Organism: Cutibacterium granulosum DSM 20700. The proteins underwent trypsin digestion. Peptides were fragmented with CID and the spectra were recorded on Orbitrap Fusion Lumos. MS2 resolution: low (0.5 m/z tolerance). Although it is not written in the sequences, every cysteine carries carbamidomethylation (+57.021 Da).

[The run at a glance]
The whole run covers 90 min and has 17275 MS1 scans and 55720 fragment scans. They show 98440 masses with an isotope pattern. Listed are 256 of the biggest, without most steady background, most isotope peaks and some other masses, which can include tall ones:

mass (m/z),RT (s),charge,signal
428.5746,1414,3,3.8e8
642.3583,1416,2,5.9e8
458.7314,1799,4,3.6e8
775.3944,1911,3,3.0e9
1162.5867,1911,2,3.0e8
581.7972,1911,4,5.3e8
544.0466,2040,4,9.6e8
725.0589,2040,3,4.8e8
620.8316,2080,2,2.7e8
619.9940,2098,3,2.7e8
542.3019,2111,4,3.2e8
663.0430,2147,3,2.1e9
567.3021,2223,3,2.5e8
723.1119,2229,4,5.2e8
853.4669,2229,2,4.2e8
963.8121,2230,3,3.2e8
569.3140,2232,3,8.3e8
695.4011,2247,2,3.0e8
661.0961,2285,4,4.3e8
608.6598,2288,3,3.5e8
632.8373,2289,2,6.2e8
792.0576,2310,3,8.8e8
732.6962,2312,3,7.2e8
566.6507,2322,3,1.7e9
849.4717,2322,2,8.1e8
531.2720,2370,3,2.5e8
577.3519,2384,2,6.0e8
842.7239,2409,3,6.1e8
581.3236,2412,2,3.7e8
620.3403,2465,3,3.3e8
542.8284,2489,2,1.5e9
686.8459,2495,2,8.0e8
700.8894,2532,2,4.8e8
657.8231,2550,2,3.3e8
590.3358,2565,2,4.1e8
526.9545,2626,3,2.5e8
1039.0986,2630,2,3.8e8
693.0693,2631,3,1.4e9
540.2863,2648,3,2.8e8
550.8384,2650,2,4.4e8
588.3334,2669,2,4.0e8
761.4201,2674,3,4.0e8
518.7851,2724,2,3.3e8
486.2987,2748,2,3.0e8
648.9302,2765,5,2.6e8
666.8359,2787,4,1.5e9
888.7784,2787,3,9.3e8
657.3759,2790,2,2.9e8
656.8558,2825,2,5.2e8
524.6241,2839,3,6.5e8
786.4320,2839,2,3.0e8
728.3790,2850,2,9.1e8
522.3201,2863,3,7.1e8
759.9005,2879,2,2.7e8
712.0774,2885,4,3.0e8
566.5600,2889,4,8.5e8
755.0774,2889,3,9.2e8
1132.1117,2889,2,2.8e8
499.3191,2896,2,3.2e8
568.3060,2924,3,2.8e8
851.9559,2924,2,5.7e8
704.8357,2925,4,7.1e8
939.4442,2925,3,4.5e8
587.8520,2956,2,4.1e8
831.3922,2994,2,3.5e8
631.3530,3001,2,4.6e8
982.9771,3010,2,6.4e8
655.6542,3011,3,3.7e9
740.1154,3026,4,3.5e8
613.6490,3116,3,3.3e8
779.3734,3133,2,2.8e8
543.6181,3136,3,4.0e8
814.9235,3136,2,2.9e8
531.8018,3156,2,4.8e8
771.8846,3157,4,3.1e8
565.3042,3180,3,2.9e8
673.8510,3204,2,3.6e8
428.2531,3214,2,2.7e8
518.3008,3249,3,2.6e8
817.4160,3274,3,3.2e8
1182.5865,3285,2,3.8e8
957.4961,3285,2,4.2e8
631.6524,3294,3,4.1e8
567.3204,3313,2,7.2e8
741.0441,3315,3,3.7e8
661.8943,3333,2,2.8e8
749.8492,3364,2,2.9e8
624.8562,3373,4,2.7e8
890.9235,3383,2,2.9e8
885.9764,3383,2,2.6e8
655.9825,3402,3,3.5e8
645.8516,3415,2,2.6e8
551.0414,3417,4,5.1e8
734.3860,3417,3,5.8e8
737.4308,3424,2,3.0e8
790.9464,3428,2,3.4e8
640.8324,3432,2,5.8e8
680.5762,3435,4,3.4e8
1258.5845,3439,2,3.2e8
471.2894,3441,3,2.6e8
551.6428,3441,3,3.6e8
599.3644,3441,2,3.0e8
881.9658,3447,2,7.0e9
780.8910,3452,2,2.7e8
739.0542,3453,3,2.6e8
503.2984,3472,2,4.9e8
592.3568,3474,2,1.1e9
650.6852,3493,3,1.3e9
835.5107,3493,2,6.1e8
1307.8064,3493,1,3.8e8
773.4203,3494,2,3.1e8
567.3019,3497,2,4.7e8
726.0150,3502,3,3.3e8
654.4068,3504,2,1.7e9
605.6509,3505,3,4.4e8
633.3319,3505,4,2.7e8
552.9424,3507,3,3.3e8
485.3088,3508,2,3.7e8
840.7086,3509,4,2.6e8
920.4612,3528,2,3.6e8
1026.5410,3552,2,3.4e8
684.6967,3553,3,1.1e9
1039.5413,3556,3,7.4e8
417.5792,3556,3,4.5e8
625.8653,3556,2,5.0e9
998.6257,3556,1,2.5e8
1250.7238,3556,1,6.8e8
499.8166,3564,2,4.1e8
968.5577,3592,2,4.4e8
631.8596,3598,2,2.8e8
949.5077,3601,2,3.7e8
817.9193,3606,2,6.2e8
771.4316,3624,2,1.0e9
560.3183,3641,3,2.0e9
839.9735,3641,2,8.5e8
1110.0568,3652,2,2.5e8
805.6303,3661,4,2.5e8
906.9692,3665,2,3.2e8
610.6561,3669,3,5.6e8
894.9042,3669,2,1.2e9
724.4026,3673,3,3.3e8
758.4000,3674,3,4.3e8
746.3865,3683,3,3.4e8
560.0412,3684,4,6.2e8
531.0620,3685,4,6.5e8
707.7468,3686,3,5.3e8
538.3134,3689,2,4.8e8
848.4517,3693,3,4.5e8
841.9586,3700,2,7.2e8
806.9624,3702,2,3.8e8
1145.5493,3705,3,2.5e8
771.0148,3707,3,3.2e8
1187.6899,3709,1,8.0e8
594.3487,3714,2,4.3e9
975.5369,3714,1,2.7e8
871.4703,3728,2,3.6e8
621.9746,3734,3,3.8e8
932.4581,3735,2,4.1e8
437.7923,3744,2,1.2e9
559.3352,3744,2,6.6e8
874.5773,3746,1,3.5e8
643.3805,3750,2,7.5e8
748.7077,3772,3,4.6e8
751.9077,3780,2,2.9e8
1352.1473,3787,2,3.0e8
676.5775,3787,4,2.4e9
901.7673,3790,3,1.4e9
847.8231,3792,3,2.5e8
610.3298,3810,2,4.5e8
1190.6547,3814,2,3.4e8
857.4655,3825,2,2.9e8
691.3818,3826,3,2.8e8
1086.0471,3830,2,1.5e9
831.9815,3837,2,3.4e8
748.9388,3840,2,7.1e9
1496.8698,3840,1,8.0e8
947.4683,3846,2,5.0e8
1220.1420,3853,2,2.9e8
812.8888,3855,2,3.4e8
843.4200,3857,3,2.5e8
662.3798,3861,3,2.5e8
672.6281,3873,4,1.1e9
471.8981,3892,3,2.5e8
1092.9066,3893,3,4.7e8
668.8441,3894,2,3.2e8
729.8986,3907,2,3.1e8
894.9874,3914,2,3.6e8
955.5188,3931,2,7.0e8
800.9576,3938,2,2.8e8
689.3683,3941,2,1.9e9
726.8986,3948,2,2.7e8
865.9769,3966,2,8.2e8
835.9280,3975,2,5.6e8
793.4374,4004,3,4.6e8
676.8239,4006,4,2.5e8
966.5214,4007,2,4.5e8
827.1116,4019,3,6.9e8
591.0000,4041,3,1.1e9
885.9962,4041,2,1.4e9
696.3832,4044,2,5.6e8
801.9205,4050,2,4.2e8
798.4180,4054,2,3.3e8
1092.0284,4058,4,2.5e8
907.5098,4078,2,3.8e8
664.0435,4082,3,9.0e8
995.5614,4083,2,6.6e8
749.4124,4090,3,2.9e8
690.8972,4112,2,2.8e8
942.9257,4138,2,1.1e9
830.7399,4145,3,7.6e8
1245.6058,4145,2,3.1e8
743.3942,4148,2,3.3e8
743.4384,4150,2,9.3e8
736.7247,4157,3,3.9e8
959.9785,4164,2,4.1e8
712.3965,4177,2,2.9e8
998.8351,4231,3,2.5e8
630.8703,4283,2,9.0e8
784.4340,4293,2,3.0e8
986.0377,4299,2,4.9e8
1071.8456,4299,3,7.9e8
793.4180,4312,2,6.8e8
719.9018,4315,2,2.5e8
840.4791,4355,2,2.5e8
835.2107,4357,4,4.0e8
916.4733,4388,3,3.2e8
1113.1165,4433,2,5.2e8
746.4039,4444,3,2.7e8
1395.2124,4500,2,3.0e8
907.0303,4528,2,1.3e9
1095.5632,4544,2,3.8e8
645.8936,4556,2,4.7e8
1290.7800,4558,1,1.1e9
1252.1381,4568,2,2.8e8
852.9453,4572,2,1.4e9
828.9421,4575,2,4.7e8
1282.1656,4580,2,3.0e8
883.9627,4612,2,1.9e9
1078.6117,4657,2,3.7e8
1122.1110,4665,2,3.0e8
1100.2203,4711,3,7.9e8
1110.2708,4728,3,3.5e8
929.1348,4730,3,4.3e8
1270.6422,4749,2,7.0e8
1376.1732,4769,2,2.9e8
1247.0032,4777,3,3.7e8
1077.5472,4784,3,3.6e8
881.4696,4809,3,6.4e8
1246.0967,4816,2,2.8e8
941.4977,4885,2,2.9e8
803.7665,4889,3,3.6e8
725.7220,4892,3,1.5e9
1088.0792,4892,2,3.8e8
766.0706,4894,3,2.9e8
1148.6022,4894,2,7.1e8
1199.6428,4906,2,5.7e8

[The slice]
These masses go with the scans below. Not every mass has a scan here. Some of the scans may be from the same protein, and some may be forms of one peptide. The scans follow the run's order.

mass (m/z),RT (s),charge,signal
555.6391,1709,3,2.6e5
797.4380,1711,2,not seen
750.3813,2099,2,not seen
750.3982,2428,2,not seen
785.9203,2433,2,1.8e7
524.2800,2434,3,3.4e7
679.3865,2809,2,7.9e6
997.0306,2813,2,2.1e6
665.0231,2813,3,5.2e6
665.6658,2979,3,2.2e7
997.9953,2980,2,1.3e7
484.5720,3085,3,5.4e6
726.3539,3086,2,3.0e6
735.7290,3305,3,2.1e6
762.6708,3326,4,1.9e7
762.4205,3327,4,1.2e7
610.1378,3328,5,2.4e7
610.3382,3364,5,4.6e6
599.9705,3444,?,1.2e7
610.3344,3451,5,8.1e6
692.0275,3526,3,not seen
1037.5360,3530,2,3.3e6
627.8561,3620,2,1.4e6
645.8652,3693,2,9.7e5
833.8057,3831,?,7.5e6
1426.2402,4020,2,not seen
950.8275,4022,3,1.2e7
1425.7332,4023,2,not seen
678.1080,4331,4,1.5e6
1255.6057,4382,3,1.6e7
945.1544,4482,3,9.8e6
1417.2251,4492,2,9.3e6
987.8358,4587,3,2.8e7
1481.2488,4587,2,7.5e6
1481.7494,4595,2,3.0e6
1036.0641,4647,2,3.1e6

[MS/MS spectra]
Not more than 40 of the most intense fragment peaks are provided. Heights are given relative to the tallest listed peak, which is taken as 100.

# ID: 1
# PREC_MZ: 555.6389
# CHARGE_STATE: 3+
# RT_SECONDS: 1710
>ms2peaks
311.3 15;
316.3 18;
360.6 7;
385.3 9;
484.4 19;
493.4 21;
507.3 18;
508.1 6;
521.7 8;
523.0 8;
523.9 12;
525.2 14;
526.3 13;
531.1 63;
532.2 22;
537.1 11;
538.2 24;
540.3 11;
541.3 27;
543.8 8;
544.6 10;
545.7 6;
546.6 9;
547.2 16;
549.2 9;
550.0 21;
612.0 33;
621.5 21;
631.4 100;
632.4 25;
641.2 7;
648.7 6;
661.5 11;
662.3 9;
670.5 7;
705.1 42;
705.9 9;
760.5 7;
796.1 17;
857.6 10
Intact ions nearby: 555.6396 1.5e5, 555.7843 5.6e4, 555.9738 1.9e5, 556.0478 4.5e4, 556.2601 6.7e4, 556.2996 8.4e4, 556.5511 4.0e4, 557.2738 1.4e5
First choice: AGQSVDHLHVHVIPR
Estimated confidence: 99%
Runners-up: none in contention
Protein: HIT family protein (H641_02453, U1FDS3)
Assigned peaks: 385.3 y3+, 484.4 y4+, 621.5 y5+, 311.3 y5++, 857.6 y7+, 612.0 y10++, 661.5 y11++, 705.1 y12++, 523.0 b10++, 641.2 b12++, 540.3 b6-H2O+, 541.3 b6-NH3+, 550.0 prec-H2O+++

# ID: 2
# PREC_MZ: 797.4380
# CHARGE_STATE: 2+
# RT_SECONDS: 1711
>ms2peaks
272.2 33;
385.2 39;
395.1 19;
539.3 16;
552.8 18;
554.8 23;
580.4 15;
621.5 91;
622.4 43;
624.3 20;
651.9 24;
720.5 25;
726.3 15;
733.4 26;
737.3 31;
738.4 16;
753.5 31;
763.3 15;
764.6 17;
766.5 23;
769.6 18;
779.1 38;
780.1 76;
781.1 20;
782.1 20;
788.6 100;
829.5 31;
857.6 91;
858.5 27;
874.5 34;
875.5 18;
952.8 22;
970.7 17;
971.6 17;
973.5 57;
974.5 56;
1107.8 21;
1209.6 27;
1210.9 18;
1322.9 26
Compared with scan 1, the neutral mass is about 71.03 Da lighter. The peaks in common include scan 1's y3+, y5+ and y7+.
First choice: GQSVDHLHVHVIPR
Estimated confidence: 99%
Runners-up: none in contention
Protein: HIT family protein (H641_02453, U1FDS3)
Assigned peaks: 272.2 y2+, 385.2 y3+, 621.5 y5+, 720.5 y6+, 857.6 y7+, 970.7 y8+, 1107.8 y9+, 624.3 b6+, 737.3 b7+, 874.5 b8+, 973.5 b9+, 1209.6 b11+, 1322.9 b12+, 788.6 prec-H2O++, 622.4 y5+ 13C, 738.4 b7+ 13C, 858.5 y7+ 13C, 875.5 b8+ 13C

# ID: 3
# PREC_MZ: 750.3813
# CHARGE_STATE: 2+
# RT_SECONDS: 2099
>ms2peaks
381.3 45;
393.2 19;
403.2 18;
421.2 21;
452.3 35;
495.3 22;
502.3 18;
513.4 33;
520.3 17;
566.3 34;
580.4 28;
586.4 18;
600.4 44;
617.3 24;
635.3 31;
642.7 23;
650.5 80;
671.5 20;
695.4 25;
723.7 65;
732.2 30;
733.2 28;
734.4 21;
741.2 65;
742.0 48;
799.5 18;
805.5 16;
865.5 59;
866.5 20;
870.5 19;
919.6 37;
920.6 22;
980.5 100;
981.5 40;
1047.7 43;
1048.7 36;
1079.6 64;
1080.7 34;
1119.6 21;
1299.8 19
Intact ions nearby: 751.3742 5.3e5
First choice: SIGYVDLGEANPHK
Estimated confidence: 99%
Runners-up: none in contention
Protein: ATP-binding protein (L860_03640, A0A9X5R190)
Assigned peaks: 381.3 y3+, 495.3 y4+, 566.3 y5+, 695.4 y6+, 865.5 y8+, 980.5 y9+, 1079.6 y10+, 1299.8 y12+, 650.5 y12++, 421.2 b4+, 520.3 b5+, 635.3 b6+, 805.5 b8+, 1119.6 b11+, 403.2 b4-H2O+, 502.3 b5-H2O+, 617.3 b6-H2O+, 393.2 a4+, 741.2 prec-H2O++, 866.5 y8+ 13C, 981.5 y9+ 13C, 1080.7 y10+ 13C

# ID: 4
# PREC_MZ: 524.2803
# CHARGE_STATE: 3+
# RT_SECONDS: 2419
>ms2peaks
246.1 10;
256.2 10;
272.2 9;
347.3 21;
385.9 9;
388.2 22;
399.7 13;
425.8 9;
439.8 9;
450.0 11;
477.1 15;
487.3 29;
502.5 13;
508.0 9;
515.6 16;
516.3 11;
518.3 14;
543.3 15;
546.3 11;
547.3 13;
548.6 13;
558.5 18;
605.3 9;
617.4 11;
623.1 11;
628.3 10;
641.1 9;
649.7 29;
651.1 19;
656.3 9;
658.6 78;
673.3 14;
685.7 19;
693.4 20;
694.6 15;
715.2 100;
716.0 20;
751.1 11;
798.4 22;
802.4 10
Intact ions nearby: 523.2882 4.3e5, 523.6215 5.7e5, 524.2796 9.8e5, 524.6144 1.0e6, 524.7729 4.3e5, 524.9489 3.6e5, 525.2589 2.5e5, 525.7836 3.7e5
First choice: AALAEEHGVFALAGSK
Estimated confidence: 99%
Runners-up: none in contention
Protein: ATP-binding protein (L860_03640, A0A9X5R190)
Assigned peaks: 546.3 y6+, 693.4 y7+, 347.3 y7++, 558.5 y11++, 623.1 y12++, 658.6 y13++, 715.2 y14++, 256.2 b3+, 439.8 b9++, 605.3 b12++, 641.1 b13++

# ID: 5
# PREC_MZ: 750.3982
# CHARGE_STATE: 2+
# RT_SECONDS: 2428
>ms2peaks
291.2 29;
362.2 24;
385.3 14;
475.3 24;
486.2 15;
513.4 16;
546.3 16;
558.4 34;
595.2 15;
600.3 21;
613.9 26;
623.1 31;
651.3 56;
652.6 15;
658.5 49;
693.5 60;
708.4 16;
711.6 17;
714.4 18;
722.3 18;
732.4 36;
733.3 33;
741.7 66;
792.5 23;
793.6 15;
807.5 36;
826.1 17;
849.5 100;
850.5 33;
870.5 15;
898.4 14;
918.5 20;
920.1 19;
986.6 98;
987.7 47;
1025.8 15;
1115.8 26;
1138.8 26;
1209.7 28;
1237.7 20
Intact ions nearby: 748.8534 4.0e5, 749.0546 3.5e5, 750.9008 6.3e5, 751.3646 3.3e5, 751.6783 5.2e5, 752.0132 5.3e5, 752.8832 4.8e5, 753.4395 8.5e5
Against scan 4, this peptide measures about 71.04 Da lighter. Recurring here: scan 4's y6+, y7+, y11++, y12++ and y13++.
First choice: ALAEEHGVFALAGSK
Estimated confidence: 99%
Runners-up: none in contention
Protein: ATP-binding protein (L860_03640, A0A9X5R190)
Assigned peaks: 291.2 y3+, 362.2 y4+, 475.3 y5+, 546.3 y6+, 693.5 y7+, 792.5 y8+, 849.5 y9+, 986.6 y10+, 1115.8 y11+, 558.4 y11++, 623.1 y12++, 658.5 y13++, 385.3 b4+, 651.3 b6+, 708.4 b7+, 807.5 b8+, 513.4 b10++, 1138.8 b11+, 1209.7 b12+, 613.9 y12-H2O++, 486.2 a5+, 741.7 prec-H2O++, 793.6 y8+ 13C, 850.5 y9+ 13C, 987.7 y10+ 13C

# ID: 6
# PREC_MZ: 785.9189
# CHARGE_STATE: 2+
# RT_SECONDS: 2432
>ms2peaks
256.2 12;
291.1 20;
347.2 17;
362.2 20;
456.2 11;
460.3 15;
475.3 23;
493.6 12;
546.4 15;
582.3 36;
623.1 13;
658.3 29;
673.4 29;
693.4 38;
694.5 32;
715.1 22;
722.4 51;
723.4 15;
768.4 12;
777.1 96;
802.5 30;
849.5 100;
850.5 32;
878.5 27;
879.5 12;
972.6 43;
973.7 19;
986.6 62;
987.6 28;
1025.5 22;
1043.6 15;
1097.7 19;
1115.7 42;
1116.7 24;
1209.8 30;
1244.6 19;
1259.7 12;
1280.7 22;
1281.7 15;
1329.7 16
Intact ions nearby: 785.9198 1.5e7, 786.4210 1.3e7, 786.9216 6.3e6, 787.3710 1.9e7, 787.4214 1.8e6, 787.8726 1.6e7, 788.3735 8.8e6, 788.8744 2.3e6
Same neutral mass as scan 4, in a different charge state and at about the same time. The peaks in common include that scan's b3+, y6+, y7+, y12++, y13++ and y14++.
First choice: AALAEEHGVFALAGSK
Estimated confidence: 99%
Runners-up: none in contention
Protein: ATP-binding protein (L860_03640, A0A9X5R190)
Assigned peaks: 291.1 y3+, 362.2 y4+, 475.3 y5+, 546.4 y6+, 693.4 y7+, 849.5 y9+, 986.6 y10+, 1115.7 y11+, 1244.6 y12+, 623.1 y12++, 658.3 y13++, 715.1 y14++, 256.2 b3+, 456.2 b5+, 722.4 b7+, 878.5 b9+, 1025.5 b10+, 1209.8 b12+, 1280.7 b13+, 777.1 prec-H2O++, 723.4 b7+ 13C, 850.5 y9+ 13C, 879.5 b9+ 13C, 987.6 y10+ 13C, 1116.7 y11+ 13C, 1281.7 b13+ 13C

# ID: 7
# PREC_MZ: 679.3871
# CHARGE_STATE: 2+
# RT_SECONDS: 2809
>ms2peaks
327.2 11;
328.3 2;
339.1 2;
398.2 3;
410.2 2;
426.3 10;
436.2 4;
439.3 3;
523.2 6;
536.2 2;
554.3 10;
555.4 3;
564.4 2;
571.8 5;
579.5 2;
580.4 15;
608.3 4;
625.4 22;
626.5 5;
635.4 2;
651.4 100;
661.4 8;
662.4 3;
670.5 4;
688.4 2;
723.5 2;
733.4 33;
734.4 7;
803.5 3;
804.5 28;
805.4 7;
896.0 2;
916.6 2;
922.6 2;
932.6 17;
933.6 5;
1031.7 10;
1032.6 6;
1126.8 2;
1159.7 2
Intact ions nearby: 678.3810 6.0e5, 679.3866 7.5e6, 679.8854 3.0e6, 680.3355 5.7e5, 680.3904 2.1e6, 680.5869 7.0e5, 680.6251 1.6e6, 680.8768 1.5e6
First choice: VVQVQAPISGFGR
Estimated confidence: 99%
Runners-up: none in contention
Protein: Putative LytR family regulatory protein (H641_07707, U1F8C9)
Assigned peaks: 436.2 y4+, 523.2 y5+, 733.4 y7+, 804.5 y8+, 932.6 y9+, 1031.7 y10+, 580.4 y11++, 327.2 b3+, 426.3 b4+, 554.3 b5+, 625.4 b6+, 922.6 b9+, 1126.8 b11+, 608.3 b6-NH3+, 398.2 a4+, 670.5 prec-H2O++, 555.4 b5+ 13C, 626.5 b6+ 13C, 734.4 y7+ 13C, 805.4 y8+ 13C, 933.6 y9+ 13C, 1032.6 y10+ 13C

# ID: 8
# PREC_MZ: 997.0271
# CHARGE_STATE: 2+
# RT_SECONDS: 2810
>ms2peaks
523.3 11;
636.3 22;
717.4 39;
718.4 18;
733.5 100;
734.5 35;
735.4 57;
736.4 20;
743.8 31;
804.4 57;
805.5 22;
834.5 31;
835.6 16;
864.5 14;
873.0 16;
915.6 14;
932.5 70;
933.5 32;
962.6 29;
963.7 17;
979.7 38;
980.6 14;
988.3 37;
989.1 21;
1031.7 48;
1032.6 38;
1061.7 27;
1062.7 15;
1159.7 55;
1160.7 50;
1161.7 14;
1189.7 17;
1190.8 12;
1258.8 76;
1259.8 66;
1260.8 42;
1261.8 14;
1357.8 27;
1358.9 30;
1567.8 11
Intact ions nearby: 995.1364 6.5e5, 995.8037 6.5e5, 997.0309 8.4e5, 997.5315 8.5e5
Relative to scan 7, the neutral mass is about 635.28 Da heavier. Recurring here: scan 7's y5+, y7+, y8+, y9+ and y10+. Shifted by that mass: that scan's b3+ to 962.6 (b9+ here), b4+ to 1061.7 (b10+ here), b5+ to 1189.7 (b11+ here).
First choice: FTSGDKVVQVQAPISGFGR
Estimated confidence: 99%
Runners-up: none in contention
Protein: Putative LytR family regulatory protein (H641_07707, U1F8C9)
Assigned peaks: 523.3 y5+, 733.5 y7+, 804.4 y8+, 932.5 y9+, 1031.7 y10+, 1159.7 y11+, 1258.8 y12+, 1357.8 y13+, 743.8 y14++, 735.4 b7+, 834.5 b8+, 962.6 b9+, 1061.7 b10+, 1189.7 b11+, 915.6 y9-NH3+, 717.4 b7-H2O+, 636.3 b6+ or y6+, 988.3 prec-H2O++, 734.5 y7+ 13C, 736.4 b7+ 13C, 805.5 y8+ 13C, 835.6 b8+ 13C, 933.5 y9+ 13C, 963.7 b9+ 13C, 1032.6 y10+ 13C, 1062.7 b10+ 13C, 1160.7 y11+ 13C, 1190.8 b11+ 13C, 1259.8 y12+ 13C

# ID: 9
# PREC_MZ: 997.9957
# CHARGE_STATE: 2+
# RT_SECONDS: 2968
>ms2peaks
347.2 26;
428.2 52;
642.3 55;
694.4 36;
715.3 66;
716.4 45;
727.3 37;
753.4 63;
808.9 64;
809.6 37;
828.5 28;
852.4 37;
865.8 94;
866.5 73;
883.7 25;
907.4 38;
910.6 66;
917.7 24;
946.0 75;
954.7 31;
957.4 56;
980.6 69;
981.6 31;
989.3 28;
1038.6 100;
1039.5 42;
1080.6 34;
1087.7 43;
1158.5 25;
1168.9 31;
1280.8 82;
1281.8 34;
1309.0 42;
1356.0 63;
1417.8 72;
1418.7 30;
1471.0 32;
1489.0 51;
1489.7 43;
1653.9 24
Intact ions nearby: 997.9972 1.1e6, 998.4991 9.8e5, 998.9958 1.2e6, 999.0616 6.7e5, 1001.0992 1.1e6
First choice: TQLPMRPVDEIHAQLCS
Estimated confidence: 99%
Runners-up: none in contention
Protein: HIT family protein (H641_02453, U1FDS3)
Assigned peaks: 715.3 y6+, 828.5 y7+, 957.4 y8+, 883.7 y15++, 727.3 b6+, 1038.6 b9+, 1280.8 b11+, 1417.8 b12+, 1489.0 b13+, 989.3 prec-H2O++, 1039.5 b9+ 13C, 1281.8 b11+ 13C, 1418.7 b12+ 13C

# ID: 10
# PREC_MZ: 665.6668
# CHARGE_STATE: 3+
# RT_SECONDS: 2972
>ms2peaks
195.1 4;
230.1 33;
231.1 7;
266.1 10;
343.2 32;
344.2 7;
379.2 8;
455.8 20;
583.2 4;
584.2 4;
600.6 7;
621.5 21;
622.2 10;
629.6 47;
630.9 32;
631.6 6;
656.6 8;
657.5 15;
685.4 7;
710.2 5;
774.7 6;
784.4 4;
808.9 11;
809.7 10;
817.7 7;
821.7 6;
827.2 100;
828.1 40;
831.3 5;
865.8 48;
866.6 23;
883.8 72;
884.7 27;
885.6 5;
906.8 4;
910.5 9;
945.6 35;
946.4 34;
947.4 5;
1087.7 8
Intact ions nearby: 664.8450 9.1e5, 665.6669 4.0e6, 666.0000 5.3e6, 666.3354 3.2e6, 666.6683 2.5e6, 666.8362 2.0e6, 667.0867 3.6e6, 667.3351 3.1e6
First choice: TQLPMRPVDEIHAQLCS
Estimated confidence: 90%
Runners-up: none in contention
Protein: HIT family protein (H641_02453, U1FDS3)
Assigned peaks: 266.1 y2+, 379.2 y3+, 827.2 y14++, 883.8 y15++, 230.1 b2+, 343.2 b3+, 808.9 b14++, 865.8 b15++, 945.6 b16++

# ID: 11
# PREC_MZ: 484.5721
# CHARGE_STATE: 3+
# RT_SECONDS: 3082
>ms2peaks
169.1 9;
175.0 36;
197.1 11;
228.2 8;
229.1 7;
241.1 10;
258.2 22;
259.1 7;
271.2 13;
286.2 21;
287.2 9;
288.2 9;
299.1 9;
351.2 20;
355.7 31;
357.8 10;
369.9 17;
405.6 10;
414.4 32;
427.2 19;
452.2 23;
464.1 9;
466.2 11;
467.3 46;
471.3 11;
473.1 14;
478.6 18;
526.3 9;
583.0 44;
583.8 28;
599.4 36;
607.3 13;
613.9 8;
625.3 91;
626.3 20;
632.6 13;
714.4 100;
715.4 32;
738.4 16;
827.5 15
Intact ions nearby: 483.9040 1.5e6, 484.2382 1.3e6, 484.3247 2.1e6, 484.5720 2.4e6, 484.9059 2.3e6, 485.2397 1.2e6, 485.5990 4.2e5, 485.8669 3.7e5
First choice: MDHAAVIDFTGFK
Estimated confidence: 99%
Runners-up: none in contention
Protein: Putative LytR family regulatory protein (H641_07707, U1F8C9)
Assigned peaks: 351.2 y3+, 452.2 y4+, 599.4 y5+, 714.4 y6+, 357.8 y6++, 827.5 y7+, 414.4 y7++, 464.1 y8++, 228.2 b4++, 526.3 b5+, 625.3 b6+, 738.4 b7+, 369.9 b7++, 607.3 b6-H2O+, 427.2 b8++ or a4+, 478.6 prec-H2O+++, 626.3 b6+ 13C, 715.4 y6+ 13C

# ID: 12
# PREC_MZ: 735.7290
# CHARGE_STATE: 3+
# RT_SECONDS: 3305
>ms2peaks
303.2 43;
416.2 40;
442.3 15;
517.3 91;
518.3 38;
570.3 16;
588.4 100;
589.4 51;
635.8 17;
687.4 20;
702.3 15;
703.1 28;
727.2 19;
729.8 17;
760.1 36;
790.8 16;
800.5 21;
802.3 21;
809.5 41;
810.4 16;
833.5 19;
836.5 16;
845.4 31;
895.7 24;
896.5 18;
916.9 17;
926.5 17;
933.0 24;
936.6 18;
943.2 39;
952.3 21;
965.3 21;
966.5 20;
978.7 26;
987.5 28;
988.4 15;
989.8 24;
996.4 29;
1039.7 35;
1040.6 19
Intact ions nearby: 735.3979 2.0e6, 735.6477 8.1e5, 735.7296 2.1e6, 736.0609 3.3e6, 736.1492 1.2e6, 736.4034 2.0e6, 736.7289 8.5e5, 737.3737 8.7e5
First choice: TLSAGTLANPSKFDDVATLAGR
Estimated confidence: 90%
Runners-up: none in contention
Protein: Putative LytR family regulatory protein (H641_07707, U1F8C9)
Assigned peaks: 303.2 y3+, 416.2 y4+, 517.3 y5+, 588.4 y6+, 687.4 y7+, 802.3 y8+, 916.9 y18++, 926.5 b10+, 760.1 b15++, 809.5 b16++, 845.4 b17++, 895.7 b18++, 570.3 y6-H2O+, 800.5 b16-H2O++, 943.2 b19-H2O++, 978.7 b20-H2O++, 702.3 b14++ or y21+++, 952.3 b19++ or y19++, 996.4 y20++ or b11-NH3+, 729.8 prec-H2O+++, 518.3 y5+ 13C, 589.4 y6+ 13C

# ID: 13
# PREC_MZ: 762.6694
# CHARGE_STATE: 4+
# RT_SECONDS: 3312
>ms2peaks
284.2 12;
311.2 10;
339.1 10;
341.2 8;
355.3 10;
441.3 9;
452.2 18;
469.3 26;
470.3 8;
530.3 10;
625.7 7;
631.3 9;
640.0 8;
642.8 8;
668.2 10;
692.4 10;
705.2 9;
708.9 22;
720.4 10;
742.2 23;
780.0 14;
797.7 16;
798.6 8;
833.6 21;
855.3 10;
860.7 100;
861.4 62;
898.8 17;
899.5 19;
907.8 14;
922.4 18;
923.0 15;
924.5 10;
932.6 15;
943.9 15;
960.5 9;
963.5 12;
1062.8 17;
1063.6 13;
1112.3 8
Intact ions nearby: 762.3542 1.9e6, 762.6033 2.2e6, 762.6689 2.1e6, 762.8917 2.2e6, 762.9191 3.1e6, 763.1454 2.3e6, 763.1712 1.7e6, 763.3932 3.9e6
First choice: LGASGVNLLVN[Deamidated]SGTVAGQSVDHLHVHVIPR
Estimated confidence: 35%
Runners-up: LGASGVNLLVNSGTVAGQ[Deamidated]SVDHLHVHVIPR [30%]; LGASGVNLLVNSGTVAGQSVDHLHVHVIPR via the M+1 peak [5%]; something unlisted [30%]
Protein: HIT family protein (H641_02453, U1FDS3), if the peptide is right
Assigned peaks, assuming the first: 720.4 y6+, 1062.8 y20++, 708.9 y20+++, 1112.3 y21++, 924.5 b10+, 692.4 b15++, 311.2 b4-H2O+ or y5++

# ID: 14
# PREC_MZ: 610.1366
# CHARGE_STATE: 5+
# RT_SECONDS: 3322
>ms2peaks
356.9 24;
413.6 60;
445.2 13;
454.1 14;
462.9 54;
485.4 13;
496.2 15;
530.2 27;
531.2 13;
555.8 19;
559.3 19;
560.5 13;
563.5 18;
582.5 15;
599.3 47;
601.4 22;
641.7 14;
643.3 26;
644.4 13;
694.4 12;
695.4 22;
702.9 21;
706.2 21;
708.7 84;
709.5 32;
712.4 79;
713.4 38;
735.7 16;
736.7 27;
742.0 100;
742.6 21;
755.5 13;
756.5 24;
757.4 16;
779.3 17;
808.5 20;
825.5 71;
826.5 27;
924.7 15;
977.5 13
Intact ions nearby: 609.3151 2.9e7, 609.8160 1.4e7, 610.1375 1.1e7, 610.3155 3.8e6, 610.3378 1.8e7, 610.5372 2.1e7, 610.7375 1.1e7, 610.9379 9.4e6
First choice: LGASGVNLLVNSGTVAGQSVDHLHVHVIPR
Estimated confidence: 60%
Runners-up: something unlisted [40%]
Protein: HIT family protein (H641_02453, U1FDS3), if the peptide is right
Assigned peaks: 555.8 y15+++, 641.7 y18+++, 708.7 y20+++, 779.3 y22+++, 485.4 b6+, 599.3 b7+, 712.4 b8+, 825.5 b9+, 462.9 b10++, 694.4 b8-H2O+, 695.4 b8-NH3+, 808.5 b9-NH3+, 713.4 b8+ 13C, 826.5 b9+ 13C

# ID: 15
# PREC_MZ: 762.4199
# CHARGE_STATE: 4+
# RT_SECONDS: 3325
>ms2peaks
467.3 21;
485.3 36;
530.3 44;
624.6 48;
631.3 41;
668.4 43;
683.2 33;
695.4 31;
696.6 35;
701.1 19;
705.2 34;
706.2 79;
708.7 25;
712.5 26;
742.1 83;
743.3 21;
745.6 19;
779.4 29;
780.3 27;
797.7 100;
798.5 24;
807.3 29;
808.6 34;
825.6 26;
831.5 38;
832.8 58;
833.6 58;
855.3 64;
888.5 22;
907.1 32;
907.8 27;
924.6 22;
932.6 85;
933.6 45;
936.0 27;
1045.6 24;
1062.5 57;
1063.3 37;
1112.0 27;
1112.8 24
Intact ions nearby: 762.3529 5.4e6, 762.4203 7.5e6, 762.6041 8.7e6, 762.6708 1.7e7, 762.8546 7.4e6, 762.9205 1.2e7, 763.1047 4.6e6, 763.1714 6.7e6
First choice: LGASGVNLLVNSGTVAGQSVDHLHVHVIPR
Estimated confidence: 90%
Runners-up: none in contention
Protein: HIT family protein (H641_02453, U1FDS3)
Assigned peaks: 832.8 y15++, 1062.5 y20++, 708.7 y20+++, 1112.0 y21++, 779.4 y22+++, 907.1 y26+++, 936.0 y27+++, 485.3 b6+, 712.5 b8+, 825.6 b9+, 924.6 b10+, 467.3 b6-H2O+ or y4-NH3+

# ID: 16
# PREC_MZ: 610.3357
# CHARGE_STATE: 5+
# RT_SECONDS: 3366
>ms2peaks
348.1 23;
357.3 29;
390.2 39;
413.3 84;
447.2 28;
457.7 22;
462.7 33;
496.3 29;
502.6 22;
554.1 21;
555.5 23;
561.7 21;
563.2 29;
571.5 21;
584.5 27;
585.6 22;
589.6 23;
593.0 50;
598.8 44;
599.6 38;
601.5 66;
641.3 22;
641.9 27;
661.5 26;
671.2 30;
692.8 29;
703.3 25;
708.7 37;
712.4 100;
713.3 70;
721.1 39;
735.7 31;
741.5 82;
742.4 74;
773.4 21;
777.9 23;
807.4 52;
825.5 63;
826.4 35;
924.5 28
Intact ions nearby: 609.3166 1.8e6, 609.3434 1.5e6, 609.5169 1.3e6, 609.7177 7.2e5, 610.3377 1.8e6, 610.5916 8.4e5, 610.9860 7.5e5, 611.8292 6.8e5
First choice: LGASGVNLLVNSGTVAGQ[Deamidated]SVDHLHVHVIPR
Estimated confidence: 20%
Runners-up: LGASGVNLLVN[Deamidated]SGTVAGQSVDHLHVHVIPR [20%]; something unlisted [60%]
Protein: HIT family protein (H641_02453, U1FDS3), if the peptide is right
Assigned peaks, assuming the first: 661.5 y11++, 641.9 y18+++, 712.4 b8+, 825.5 b9+, 924.5 b10+, 826.4 b9+ 13C

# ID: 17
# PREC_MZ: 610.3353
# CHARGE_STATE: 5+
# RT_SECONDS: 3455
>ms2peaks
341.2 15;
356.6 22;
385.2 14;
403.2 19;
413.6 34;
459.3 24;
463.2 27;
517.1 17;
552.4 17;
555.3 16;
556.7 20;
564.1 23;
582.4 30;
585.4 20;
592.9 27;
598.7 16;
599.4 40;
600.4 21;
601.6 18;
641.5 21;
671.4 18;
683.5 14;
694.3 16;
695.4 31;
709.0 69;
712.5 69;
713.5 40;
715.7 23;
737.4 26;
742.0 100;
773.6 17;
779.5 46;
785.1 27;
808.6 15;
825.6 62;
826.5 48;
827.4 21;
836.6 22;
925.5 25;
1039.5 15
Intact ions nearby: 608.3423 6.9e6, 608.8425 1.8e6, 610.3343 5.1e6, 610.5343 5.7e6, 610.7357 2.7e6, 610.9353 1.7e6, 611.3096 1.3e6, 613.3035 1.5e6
First choice: LGASGVN[Deamidated]LLVNSGTVAGQSVDHLHVHVIPR
Estimated confidence: 50%
Runners-up: LGASGVNLLVN[Deamidated]SGTVAGQSVDHLHVHVIPR [20%]; LGASGVNLLVNSGTVAGQ[Deamidated]SVDHLHVHVIPR [5%]; something unlisted [25%]
Protein: HIT family protein (H641_02453, U1FDS3), if the peptide is right
Assigned peaks, assuming the first: 385.2 y3+, 641.5 y18+++, 779.5 y22+++, 925.5 b10+, 582.4 b7-H2O+, 695.4 b8-H2O+, 683.5 b15-H2O++, 1039.5 b11+ or b22++

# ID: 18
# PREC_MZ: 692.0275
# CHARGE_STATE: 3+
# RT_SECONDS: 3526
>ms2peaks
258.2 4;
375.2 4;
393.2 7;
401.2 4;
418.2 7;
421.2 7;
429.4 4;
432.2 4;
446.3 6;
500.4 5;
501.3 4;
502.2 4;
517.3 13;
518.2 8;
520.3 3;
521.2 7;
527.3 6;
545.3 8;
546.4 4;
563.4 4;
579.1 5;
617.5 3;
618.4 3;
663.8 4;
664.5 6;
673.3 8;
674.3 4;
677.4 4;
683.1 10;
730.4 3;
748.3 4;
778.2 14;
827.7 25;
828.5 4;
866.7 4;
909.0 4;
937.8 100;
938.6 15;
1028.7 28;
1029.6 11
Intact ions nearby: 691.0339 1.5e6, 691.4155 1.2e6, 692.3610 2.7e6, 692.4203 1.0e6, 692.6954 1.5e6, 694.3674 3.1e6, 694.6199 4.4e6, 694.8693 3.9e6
Against scan 3, the neutral mass is about 574.31 Da heavier. Recurring here: scan 3's b4+ and b5+. Shifted by that mass, divided by the ion's charge: that scan's y12++ to 937.8 (y18++ here).
First choice: SIGYVDLGEANPHKVGFGTL
Estimated confidence: 90%
Runners-up: none in contention
Protein: ATP-binding protein (L860_03640, A0A9X5R190)
Assigned peaks: 663.8 y13++, 778.2 y15++, 827.7 y16++, 909.0 y17++, 937.8 y18++, 258.2 b3+, 421.2 b4+, 520.3 b5+, 748.3 b7+, 677.4 b13++, 502.2 b5-H2O+, 730.4 b7-H2O+

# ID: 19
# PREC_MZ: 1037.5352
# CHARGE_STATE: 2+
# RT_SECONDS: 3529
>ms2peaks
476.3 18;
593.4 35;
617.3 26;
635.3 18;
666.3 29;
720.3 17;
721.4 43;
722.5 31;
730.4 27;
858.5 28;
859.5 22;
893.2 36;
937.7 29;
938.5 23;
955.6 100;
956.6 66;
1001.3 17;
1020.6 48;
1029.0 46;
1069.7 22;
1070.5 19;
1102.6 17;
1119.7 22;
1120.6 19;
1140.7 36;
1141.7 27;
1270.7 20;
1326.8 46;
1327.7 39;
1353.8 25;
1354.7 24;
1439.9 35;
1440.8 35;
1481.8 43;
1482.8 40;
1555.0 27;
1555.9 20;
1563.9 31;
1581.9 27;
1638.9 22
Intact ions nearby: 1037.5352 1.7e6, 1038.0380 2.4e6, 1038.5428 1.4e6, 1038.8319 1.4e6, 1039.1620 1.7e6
Against scan 3, the neutral mass is about 574.31 Da heavier. Shared peaks include scan 3's b6+ and b11+. Shifted by that mass: that scan's y3+ to 955.6 (y9+ here), y4+ to 1069.7 (y10+ here), y5+ to 1140.7 (y11+ here), y8+ to 1439.9 (y14+ here), y9+ to 1555.0 (y15+ here).
First choice: SIGYVDLGEANPHKVGFGTL
Estimated confidence: 99%
Runners-up: none in contention
Protein: ATP-binding protein (L860_03640, A0A9X5R190)
Assigned peaks: 593.4 y6+, 721.4 y7+, 858.5 y8+, 955.6 y9+, 1069.7 y10+, 1140.7 y11+, 1326.8 y13+, 1439.9 y14+, 1555.0 y15+, 635.3 b6+, 1119.7 b11+, 1353.8 b13+, 1481.8 b14+, 893.2 b17++, 476.3 y5-H2O+, 617.3 b6-H2O+, 730.4 b7-H2O+, 1102.6 b11-NH3+, 1563.9 b15-NH3+, 937.7 y18++ or y9-H2O+, 1029.0 prec-H2O++, 956.6 y9+ 13C, 1120.6 b11+ 13C, 1141.7 y11+ 13C, 1327.7 y13+ 13C, 1354.7 b13+ 13C, 1440.8 y14+ 13C, 1482.8 b14+ 13C, 1555.9 y15+ 13C

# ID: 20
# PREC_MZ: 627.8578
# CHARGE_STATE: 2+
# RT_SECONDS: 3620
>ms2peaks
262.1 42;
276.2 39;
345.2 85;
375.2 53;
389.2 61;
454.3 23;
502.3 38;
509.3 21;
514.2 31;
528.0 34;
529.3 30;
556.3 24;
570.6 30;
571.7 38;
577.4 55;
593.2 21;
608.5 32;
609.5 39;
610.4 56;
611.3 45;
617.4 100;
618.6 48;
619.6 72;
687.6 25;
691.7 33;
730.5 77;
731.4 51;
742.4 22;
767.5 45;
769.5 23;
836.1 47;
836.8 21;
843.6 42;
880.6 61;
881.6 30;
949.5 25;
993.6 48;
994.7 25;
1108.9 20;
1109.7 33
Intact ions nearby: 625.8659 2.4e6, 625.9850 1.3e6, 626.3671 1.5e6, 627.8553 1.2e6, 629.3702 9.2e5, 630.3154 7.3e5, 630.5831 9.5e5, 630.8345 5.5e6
First choice: unassigned

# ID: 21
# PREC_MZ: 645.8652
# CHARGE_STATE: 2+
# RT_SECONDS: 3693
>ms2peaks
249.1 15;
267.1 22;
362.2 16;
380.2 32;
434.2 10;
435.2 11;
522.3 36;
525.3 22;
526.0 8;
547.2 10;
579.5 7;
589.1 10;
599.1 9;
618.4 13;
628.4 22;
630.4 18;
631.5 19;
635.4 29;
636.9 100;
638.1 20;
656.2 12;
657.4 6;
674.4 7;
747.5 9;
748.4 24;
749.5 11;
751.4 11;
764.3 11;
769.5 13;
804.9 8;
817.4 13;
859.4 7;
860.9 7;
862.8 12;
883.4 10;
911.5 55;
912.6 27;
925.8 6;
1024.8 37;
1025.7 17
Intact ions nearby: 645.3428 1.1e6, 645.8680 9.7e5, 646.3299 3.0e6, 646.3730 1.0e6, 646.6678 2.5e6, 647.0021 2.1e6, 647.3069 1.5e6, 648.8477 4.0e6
First choice: EHLYLISFLR
Estimated confidence: 99%
Runners-up: none in contention
Protein: Putative LytR family regulatory protein (H641_07707, U1F8C9)
Assigned peaks: 435.2 y3+, 522.3 y4+, 635.4 y5+, 748.4 y6+, 911.5 y7+, 1024.8 y8+, 267.1 b2+, 380.2 b3+, 656.2 b5+, 769.5 b6+, 618.4 y5-NH3+, 249.1 b2-H2O+, 362.2 b3-H2O+, 525.3 b4-H2O+, 751.4 b6-H2O+, 636.9 prec-H2O++, 657.4 b5+ 13C, 749.5 y6+ 13C, 912.6 y7+ 13C, 1025.7 y8+ 13C

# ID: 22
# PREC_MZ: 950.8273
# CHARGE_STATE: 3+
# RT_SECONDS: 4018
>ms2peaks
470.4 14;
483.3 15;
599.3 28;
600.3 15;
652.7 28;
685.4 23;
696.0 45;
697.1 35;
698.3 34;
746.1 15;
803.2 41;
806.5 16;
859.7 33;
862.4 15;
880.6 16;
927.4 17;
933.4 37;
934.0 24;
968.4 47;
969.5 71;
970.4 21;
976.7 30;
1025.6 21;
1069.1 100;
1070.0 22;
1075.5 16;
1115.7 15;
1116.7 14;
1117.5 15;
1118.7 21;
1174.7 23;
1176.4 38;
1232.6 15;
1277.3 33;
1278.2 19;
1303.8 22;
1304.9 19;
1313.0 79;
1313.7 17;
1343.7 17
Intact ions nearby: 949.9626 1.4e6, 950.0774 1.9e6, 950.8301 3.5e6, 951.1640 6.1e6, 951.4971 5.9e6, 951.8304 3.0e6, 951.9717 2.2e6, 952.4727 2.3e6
First choice: QVASDDVSLAFLDVSPAQEGHTLVVPR
Estimated confidence: 90%
Runners-up: none in contention
Protein: HIT family protein (H641_02453, U1FDS3)
Assigned peaks: 470.4 y4+, 1303.8 y12+, 652.7 y12++, 696.0 y13++, 803.2 y15++, 859.7 y16++, 933.4 y17++, 483.3 b5-H2O+, 599.3 b6-NH3+, 969.5 b10-NH3+, 1343.7 b13-H2O+, 968.4 y18++ or b10-H2O+, 600.3 b6-NH3+ 13C, 970.4 b10-NH3+ 13C, 1304.9 y12+ 13C

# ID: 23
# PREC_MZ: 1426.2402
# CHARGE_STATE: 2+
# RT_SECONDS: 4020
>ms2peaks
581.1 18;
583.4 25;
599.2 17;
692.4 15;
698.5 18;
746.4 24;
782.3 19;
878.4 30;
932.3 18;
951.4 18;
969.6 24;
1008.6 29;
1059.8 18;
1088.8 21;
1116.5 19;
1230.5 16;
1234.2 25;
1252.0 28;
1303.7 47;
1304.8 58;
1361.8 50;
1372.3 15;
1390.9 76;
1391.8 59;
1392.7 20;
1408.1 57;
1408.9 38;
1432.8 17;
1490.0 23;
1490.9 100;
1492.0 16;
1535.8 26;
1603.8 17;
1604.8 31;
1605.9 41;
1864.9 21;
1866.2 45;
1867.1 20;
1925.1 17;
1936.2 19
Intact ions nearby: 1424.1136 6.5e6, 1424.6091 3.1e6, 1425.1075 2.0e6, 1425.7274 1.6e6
First choice: QVASDDVSLAFLDVSPAQEGHTLVVPR via the M+1 peak
Estimated confidence: 90%
Runners-up: none in contention
Protein: HIT family protein (H641_02453, U1FDS3)
Assigned peaks: 583.4 y5+, 878.4 y8+, 1303.7 y12+, 1390.9 y13+, 1490.0 y14+, 1604.8 y15+, 1864.9 y17+, 1936.2 y18+, 1059.8 y20-H2O++, 599.2 b6-NH3+, 698.5 b7-NH3+, 969.6 b10-NH3+, 1116.5 b11-NH3+, 1432.8 a14+, 1361.8 b13+ or y26++, 1391.8 y13+ 13C

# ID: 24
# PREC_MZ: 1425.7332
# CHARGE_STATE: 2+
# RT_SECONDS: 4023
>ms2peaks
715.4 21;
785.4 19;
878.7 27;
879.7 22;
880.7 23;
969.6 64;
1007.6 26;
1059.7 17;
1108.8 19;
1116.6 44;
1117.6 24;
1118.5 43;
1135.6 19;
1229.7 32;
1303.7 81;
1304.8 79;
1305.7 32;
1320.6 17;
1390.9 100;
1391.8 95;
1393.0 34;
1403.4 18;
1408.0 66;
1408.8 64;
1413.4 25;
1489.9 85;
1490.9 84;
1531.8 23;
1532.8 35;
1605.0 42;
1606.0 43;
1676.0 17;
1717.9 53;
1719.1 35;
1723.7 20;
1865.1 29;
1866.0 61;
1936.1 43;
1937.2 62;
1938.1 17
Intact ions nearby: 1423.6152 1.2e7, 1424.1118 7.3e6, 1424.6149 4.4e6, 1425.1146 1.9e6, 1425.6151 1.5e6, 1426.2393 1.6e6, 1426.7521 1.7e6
First choice: QVASDDVSLAFLDVSPAQEGHTLVVPR
Estimated confidence: 90%
Runners-up: none in contention
Protein: HIT family protein (H641_02453, U1FDS3)
Assigned peaks: 878.7 y8+, 1007.6 y9+, 1135.6 y10+, 1303.7 y12+, 1390.9 y13+, 1489.9 y14+, 1605.0 y15+, 1717.9 y16+, 1865.1 y17+, 1936.1 y18+, 1118.5 y21++, 715.4 b7+, 1059.7 y20-H2O++, 785.4 b8-NH3+, 969.6 b10-NH3+, 1116.6 b11-NH3+, 1229.7 b12-NH3+, 1117.6 b11-NH3+ 13C, 1304.8 y12+ 13C, 1391.8 y13+ 13C, 1490.9 y14+ 13C, 1606.0 y15+ 13C, 1719.1 y16+ 13C, 1937.2 y18+ 13C

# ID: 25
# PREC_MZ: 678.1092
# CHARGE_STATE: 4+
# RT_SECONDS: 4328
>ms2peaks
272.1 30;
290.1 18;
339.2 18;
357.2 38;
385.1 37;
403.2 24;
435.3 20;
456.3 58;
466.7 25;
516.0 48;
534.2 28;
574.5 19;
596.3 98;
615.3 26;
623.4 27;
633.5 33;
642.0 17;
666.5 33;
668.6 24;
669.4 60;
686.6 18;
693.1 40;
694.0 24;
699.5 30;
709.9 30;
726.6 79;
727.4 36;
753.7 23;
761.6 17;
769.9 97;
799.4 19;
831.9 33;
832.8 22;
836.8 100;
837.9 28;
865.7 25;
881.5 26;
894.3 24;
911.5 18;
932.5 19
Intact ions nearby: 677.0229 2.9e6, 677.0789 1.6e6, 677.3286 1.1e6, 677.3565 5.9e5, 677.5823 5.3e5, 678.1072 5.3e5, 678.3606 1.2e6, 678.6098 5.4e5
First choice: SDSLMVAYLPADREHLYLISFLR
Estimated confidence: 99%
Runners-up: none in contention
Protein: Putative LytR family regulatory protein (H641_07707, U1F8C9)
Assigned peaks: 435.3 y3+, 911.5 y7+, 456.3 y7++, 865.7 y14++, 669.4 y16+++, 693.1 y17+++, 769.9 y19+++, 836.8 y21+++, 290.1 b3+, 403.2 b4+, 534.2 b5+, 272.1 b3-H2O+, 385.1 b4-H2O+, 623.4 b12-H2O++, 615.3 b6-H2O+ or y15+++

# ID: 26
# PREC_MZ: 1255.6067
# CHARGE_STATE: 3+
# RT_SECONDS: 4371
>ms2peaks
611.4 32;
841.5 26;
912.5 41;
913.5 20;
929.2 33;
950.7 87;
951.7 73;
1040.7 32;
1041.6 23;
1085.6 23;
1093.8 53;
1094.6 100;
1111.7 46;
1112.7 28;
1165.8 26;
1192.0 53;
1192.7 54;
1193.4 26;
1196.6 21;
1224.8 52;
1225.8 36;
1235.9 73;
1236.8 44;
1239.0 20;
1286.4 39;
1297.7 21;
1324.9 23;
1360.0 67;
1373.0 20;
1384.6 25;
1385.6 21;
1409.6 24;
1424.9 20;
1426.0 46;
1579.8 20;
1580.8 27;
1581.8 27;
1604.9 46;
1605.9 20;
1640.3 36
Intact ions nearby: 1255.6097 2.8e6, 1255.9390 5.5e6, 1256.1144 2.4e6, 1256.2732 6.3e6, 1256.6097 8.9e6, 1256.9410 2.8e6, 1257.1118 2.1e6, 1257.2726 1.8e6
First choice: not identified

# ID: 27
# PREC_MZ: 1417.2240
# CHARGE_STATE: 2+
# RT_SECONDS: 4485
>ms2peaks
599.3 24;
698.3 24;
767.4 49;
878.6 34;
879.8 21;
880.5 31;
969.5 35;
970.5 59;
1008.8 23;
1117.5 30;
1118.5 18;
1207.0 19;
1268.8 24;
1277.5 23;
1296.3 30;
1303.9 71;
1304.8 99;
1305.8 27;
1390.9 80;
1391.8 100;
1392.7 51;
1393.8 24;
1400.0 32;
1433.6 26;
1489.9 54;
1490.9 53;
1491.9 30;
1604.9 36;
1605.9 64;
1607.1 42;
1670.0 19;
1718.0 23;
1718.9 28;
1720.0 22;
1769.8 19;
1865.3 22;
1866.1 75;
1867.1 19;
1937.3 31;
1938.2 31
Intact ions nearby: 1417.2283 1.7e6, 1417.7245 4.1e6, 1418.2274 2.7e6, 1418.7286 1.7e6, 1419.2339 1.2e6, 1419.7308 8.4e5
Compared with scan 24, the neutral mass is about 17.02 Da lighter. The peaks in common include scan 24's y8+, y12+, y13+, y14+, y15+ and y16+. Shifted by that mass: that scan's b7+ to 698.3.
First choice: [Gln->pyro-Glu]-QVASDDVSLAFLDVSPAQEGHTLVVPR
Estimated confidence: 90%
Runners-up: none in contention
Protein: HIT family protein (H641_02453, U1FDS3)
Assigned peaks: 878.6 y8+, 1303.9 y12+, 1390.9 y13+, 1489.9 y14+, 1604.9 y15+, 1718.0 y16+, 599.3 b6+, 698.3 b7+, 969.5 b10+, 767.4 b8-H2O+, 880.5 b9-H2O+, 879.8 y8+ 13C, 1490.9 y14+ 13C, 1718.9 y16+ 13C

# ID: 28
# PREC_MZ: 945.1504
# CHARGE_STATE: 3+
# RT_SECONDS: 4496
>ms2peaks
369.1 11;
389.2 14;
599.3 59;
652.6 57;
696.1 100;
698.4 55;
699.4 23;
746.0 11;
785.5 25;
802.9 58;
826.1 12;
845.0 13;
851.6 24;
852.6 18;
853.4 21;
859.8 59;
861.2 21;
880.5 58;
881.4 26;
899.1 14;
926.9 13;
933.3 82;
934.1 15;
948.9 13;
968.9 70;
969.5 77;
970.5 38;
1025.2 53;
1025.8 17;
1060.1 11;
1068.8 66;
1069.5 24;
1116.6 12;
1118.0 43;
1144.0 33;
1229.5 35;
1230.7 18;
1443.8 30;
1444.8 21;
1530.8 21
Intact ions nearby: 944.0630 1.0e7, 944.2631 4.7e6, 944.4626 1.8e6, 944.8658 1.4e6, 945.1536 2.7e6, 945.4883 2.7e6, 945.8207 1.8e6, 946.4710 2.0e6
The same neutral mass as scan 27, in a different charge state and at about the same time. Recurring here: scan 27's b6+, b7+ and b10+.
First choice: [Gln->pyro-Glu]-QVASDDVSLAFLDVSPAQEGHTLVVPR
Estimated confidence: 90%
Runners-up: none in contention
Protein: HIT family protein (H641_02453, U1FDS3)
Assigned peaks: 652.6 y12++, 696.1 y13++, 802.9 y15++, 859.8 y16++, 933.3 y17++, 968.9 y18++, 1025.2 y19++, 1068.8 y20++, 1118.0 y21++, 599.3 b6+, 698.4 b7+, 785.5 b8+, 969.5 b10+, 1116.6 b11+, 1229.5 b12+, 1443.8 b14+, 1530.8 b15+, 880.5 b9-H2O+, 699.4 b7+ 13C, 970.5 b10+ 13C, 1230.7 b12+ 13C, 1444.8 b14+ 13C

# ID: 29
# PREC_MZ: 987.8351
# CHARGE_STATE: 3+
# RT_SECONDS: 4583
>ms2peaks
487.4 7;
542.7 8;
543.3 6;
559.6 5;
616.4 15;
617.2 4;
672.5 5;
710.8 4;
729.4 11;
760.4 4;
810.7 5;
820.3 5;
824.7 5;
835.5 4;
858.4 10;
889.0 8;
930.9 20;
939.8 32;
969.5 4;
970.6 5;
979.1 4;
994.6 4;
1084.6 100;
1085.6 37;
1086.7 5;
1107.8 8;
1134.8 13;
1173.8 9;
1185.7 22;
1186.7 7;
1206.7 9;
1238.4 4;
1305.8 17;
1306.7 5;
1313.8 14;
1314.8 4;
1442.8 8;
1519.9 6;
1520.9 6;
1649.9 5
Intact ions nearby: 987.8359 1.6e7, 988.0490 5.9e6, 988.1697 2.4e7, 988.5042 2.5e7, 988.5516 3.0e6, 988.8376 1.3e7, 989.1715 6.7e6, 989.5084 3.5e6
First choice: IGITDMPHEIVVDVEQTPEEIEAQLR
Estimated confidence: 99%
Runners-up: none in contention
Protein: ATP-binding protein (L860_03640, A0A9X5R190)
Assigned peaks: 487.4 y4+, 616.4 y5+, 729.4 y6+, 858.4 y7+, 1084.6 y9+, 1185.7 y10+, 1313.8 y11+, 1442.8 y12+, 994.6 b9+, 1206.7 b11+, 1305.8 b12+, 710.8 b13++, 1519.9 b14+, 760.4 b14++, 889.0 b16++, 939.8 b17++, 1173.8 b21++, 1238.4 b22++, 969.5 y8-H2O+, 970.6 y8-NH3+, 979.1 b18-H2O++, 1107.8 b10+ or b20-H2O++, 617.2 y5+ 13C, 1085.6 y9+ 13C, 1186.7 y10+ 13C, 1306.7 b12+ 13C, 1314.8 y11+ 13C, 1520.9 b14+ 13C

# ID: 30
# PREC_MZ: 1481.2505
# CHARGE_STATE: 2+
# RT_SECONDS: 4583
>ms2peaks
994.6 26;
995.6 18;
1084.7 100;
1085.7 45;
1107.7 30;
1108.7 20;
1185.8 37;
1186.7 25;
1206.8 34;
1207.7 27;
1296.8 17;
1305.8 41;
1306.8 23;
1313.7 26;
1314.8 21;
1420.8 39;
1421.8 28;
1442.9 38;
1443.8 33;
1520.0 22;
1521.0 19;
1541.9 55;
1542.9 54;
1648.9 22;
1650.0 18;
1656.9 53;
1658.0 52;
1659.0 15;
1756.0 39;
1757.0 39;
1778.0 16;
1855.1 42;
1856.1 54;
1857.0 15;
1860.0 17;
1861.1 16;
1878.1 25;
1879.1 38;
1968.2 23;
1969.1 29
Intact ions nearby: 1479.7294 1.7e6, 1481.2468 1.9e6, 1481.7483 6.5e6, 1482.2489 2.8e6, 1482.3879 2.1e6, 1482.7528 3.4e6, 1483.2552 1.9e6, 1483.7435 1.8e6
The same neutral mass as scan 29, in a different charge state and at about the same time. Recurring here: scan 29's b9+, b11+, b12+, b14+, y9+, y10+, y11+ and y12+.
First choice: IGITDMPHEIVVDVEQTPEEIEAQLR
Estimated confidence: 90%
Runners-up: none in contention
Protein: ATP-binding protein (L860_03640, A0A9X5R190)
Assigned peaks: 1084.7 y9+, 1185.8 y10+, 1313.7 y11+, 1442.9 y12+, 1541.9 y13+, 1656.9 y14+, 1756.0 y15+, 1855.1 y16+, 1968.2 y17+, 994.6 b9+, 1107.7 b10+, 1206.8 b11+, 1305.8 b12+, 1420.8 b13+, 1520.0 b14+, 1648.9 b15+, 1878.1 b17+, 1296.8 y11-NH3+, 1860.0 b17-H2O+, 995.6 b9+ 13C, 1085.7 y9+ 13C, 1108.7 b10+ 13C, 1186.7 y10+ 13C, 1207.7 b11+ 13C, 1306.8 b12+ 13C, 1314.8 y11+ 13C, 1421.8 b13+ 13C, 1443.8 y12+ 13C, 1521.0 b14+ 13C, 1542.9 y13+ 13C, 1650.0 b15+ 13C, 1658.0 y14+ 13C, 1757.0 y15+ 13C, 1856.1 y16+ 13C, 1969.1 y17+ 13C

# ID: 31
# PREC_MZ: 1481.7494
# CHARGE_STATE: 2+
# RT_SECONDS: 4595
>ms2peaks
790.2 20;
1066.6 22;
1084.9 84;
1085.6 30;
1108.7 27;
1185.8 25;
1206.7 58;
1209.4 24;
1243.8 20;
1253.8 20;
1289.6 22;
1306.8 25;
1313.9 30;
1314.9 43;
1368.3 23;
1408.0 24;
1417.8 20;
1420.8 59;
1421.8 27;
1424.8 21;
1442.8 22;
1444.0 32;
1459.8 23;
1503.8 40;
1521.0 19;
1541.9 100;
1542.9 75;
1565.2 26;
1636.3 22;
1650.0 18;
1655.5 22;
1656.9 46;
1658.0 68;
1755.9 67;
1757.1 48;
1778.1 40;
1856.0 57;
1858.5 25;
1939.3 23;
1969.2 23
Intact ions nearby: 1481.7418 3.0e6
Relative to scan 30, this peptide measures about 1.00 Da heavier. Shared peaks include that scan's b11+, b13+, y9+ and y10+.
First choice: IGITDMPHEIVVDVEQ[Deamidated]TPEEIEAQLR
Estimated confidence: 60%
Runners-up: IGITDMPHEIVVDVEQTPEEIEAQLR via the M+1 peak [30%]
Protein: ATP-binding protein (L860_03640, A0A9X5R190)
Assigned peaks, assuming the first: 1084.9 y9+, 1185.8 y10+, 1314.9 y11+, 1444.0 y12+, 1658.0 y14+, 1856.0 y16+, 1969.2 y17+, 1206.7 b11+, 1420.8 b13+, 1778.1 b16+, 1066.6 y9-H2O+, 1421.8 b13+ 13C

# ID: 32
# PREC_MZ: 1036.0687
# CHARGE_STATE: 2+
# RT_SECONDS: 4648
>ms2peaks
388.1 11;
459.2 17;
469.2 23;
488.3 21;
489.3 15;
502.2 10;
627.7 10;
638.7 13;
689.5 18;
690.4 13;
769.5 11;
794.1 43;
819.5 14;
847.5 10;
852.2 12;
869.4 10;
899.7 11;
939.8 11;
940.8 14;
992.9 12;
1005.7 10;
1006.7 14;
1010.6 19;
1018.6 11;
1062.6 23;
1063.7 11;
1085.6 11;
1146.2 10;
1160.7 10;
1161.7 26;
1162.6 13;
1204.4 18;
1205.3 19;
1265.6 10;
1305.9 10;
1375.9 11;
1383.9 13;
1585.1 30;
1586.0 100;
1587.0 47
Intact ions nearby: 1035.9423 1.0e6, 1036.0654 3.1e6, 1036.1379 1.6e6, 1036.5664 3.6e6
First choice: SWGGVPLTIQTLESLTNVR
Estimated confidence: 70%
Runners-up: something unlisted [30%]
Protein: Putative LytR family regulatory protein (H641_07707, U1F8C9), if the peptide is right
Assigned peaks: 689.5 y6+, 1160.7 y10+, 1585.1 y14+, 899.7 y17++, 992.9 y18++, 469.2 b5-H2O+, 459.2 a5+, 388.1 b4+ or y3+

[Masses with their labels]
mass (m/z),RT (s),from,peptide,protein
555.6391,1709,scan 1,AGQSVDHLHVHVIPR,HIT family protein (U1FDS3)
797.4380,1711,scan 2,GQSVDHLHVHVIPR,HIT family protein (U1FDS3)
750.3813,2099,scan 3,SIGYVDLGEANPHK,ATP-binding protein (A0A9X5R190)
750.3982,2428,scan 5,ALAEEHGVFALAGSK,ATP-binding protein (A0A9X5R190)
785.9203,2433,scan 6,AALAEEHGVFALAGSK,ATP-binding protein (A0A9X5R190)
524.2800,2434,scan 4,AALAEEHGVFALAGSK,ATP-binding protein (A0A9X5R190)
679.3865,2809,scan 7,VVQVQAPISGFGR,Putative LytR family regulatory protein (U1F8C9)
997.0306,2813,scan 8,FTSGDKVVQVQAPISGFGR,Putative LytR family regulatory protein (U1F8C9)
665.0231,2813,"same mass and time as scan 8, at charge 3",FTSGDKVVQVQAPISGFGR,Putative LytR family regulatory protein (U1F8C9)
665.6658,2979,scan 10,TQLPMRPVDEIHAQLCS,HIT family protein (U1FDS3)
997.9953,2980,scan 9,TQLPMRPVDEIHAQLCS,HIT family protein (U1FDS3)
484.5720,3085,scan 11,MDHAAVIDFTGFK,Putative LytR family regulatory protein (U1F8C9)
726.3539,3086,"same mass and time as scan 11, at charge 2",MDHAAVIDFTGFK,Putative LytR family regulatory protein (U1F8C9)
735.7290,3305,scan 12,TLSAGTLANPSKFDDVATLAGR,Putative LytR family regulatory protein (U1F8C9)
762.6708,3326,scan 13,LGASGVNLLVN[Deamidated]SGTVAGQSVDHLHVHVIPR (only a guess),"HIT family protein (U1FDS3), if the peptide is right"
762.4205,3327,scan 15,LGASGVNLLVNSGTVAGQSVDHLHVHVIPR,HIT family protein (U1FDS3)
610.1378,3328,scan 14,LGASGVNLLVNSGTVAGQSVDHLHVHVIPR (uncertain),"HIT family protein (U1FDS3), if the peptide is right"
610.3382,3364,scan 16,LGASGVNLLVNSGTVAGQ[Deamidated]SVDHLHVHVIPR (only a guess),"HIT family protein (U1FDS3), if the peptide is right"
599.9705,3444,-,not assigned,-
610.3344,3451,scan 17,LGASGVN[Deamidated]LLVNSGTVAGQSVDHLHVHVIPR (uncertain),"HIT family protein (U1FDS3), if the peptide is right"
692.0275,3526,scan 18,SIGYVDLGEANPHKVGFGTL,ATP-binding protein (A0A9X5R190)
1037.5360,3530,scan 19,SIGYVDLGEANPHKVGFGTL,ATP-binding protein (A0A9X5R190)
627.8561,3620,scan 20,not assigned,-
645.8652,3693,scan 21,EHLYLISFLR,Putative LytR family regulatory protein (U1F8C9)
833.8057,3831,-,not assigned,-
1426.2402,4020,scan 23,QVASDDVSLAFLDVSPAQEGHTLVVPR via the M+1 peak,HIT family protein (U1FDS3)
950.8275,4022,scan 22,QVASDDVSLAFLDVSPAQEGHTLVVPR,HIT family protein (U1FDS3)
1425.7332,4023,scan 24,QVASDDVSLAFLDVSPAQEGHTLVVPR,HIT family protein (U1FDS3)
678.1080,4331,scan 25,SDSLMVAYLPADREHLYLISFLR,Putative LytR family regulatory protein (U1F8C9)
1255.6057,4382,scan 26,not assigned,-
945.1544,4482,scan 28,[Gln->pyro-Glu]-QVASDDVSLAFLDVSPAQEGHTLVVPR,HIT family protein (U1FDS3)
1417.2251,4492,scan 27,[Gln->pyro-Glu]-QVASDDVSLAFLDVSPAQEGHTLVVPR,HIT family protein (U1FDS3)
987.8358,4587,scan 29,IGITDMPHEIVVDVEQTPEEIEAQLR,ATP-binding protein (A0A9X5R190)
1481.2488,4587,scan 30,IGITDMPHEIVVDVEQTPEEIEAQLR,ATP-binding protein (A0A9X5R190)
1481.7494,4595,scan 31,IGITDMPHEIVVDVEQ[Deamidated]TPEEIEAQLR (uncertain),ATP-binding protein (A0A9X5R190)
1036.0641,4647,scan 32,SWGGVPLTIQTLESLTNVR (uncertain),"Putative LytR family regulatory protein (U1F8C9), if the peptide is right"

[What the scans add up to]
- Scans 1, 2, 9, 10, 15, 22, 23, 24, 27 and 28: 5 peptides of HIT family protein (H641_02453, U1FDS3). These scans cover residues 17-43, 74-103 and 115-131 of its 131 residues. Scans 13, 14, 16 and 17 may belong here too.
- Scans 3, 4, 5, 6, 18, 19, 29, 30 and 31: 5 peptides of ATP-binding protein (L860_03640, A0A9X5R190). These scans cover residues 5-46 and 56-75 of its 75 residues.
- Scans 7, 8, 11, 12, 21 and 25: 6 peptides of Putative LytR family regulatory protein (H641_07707, U1F8C9). These scans cover residues 119-141, 185-197, 265-286 and 308-326 of its 362 residues. Scan 32 may belong here too.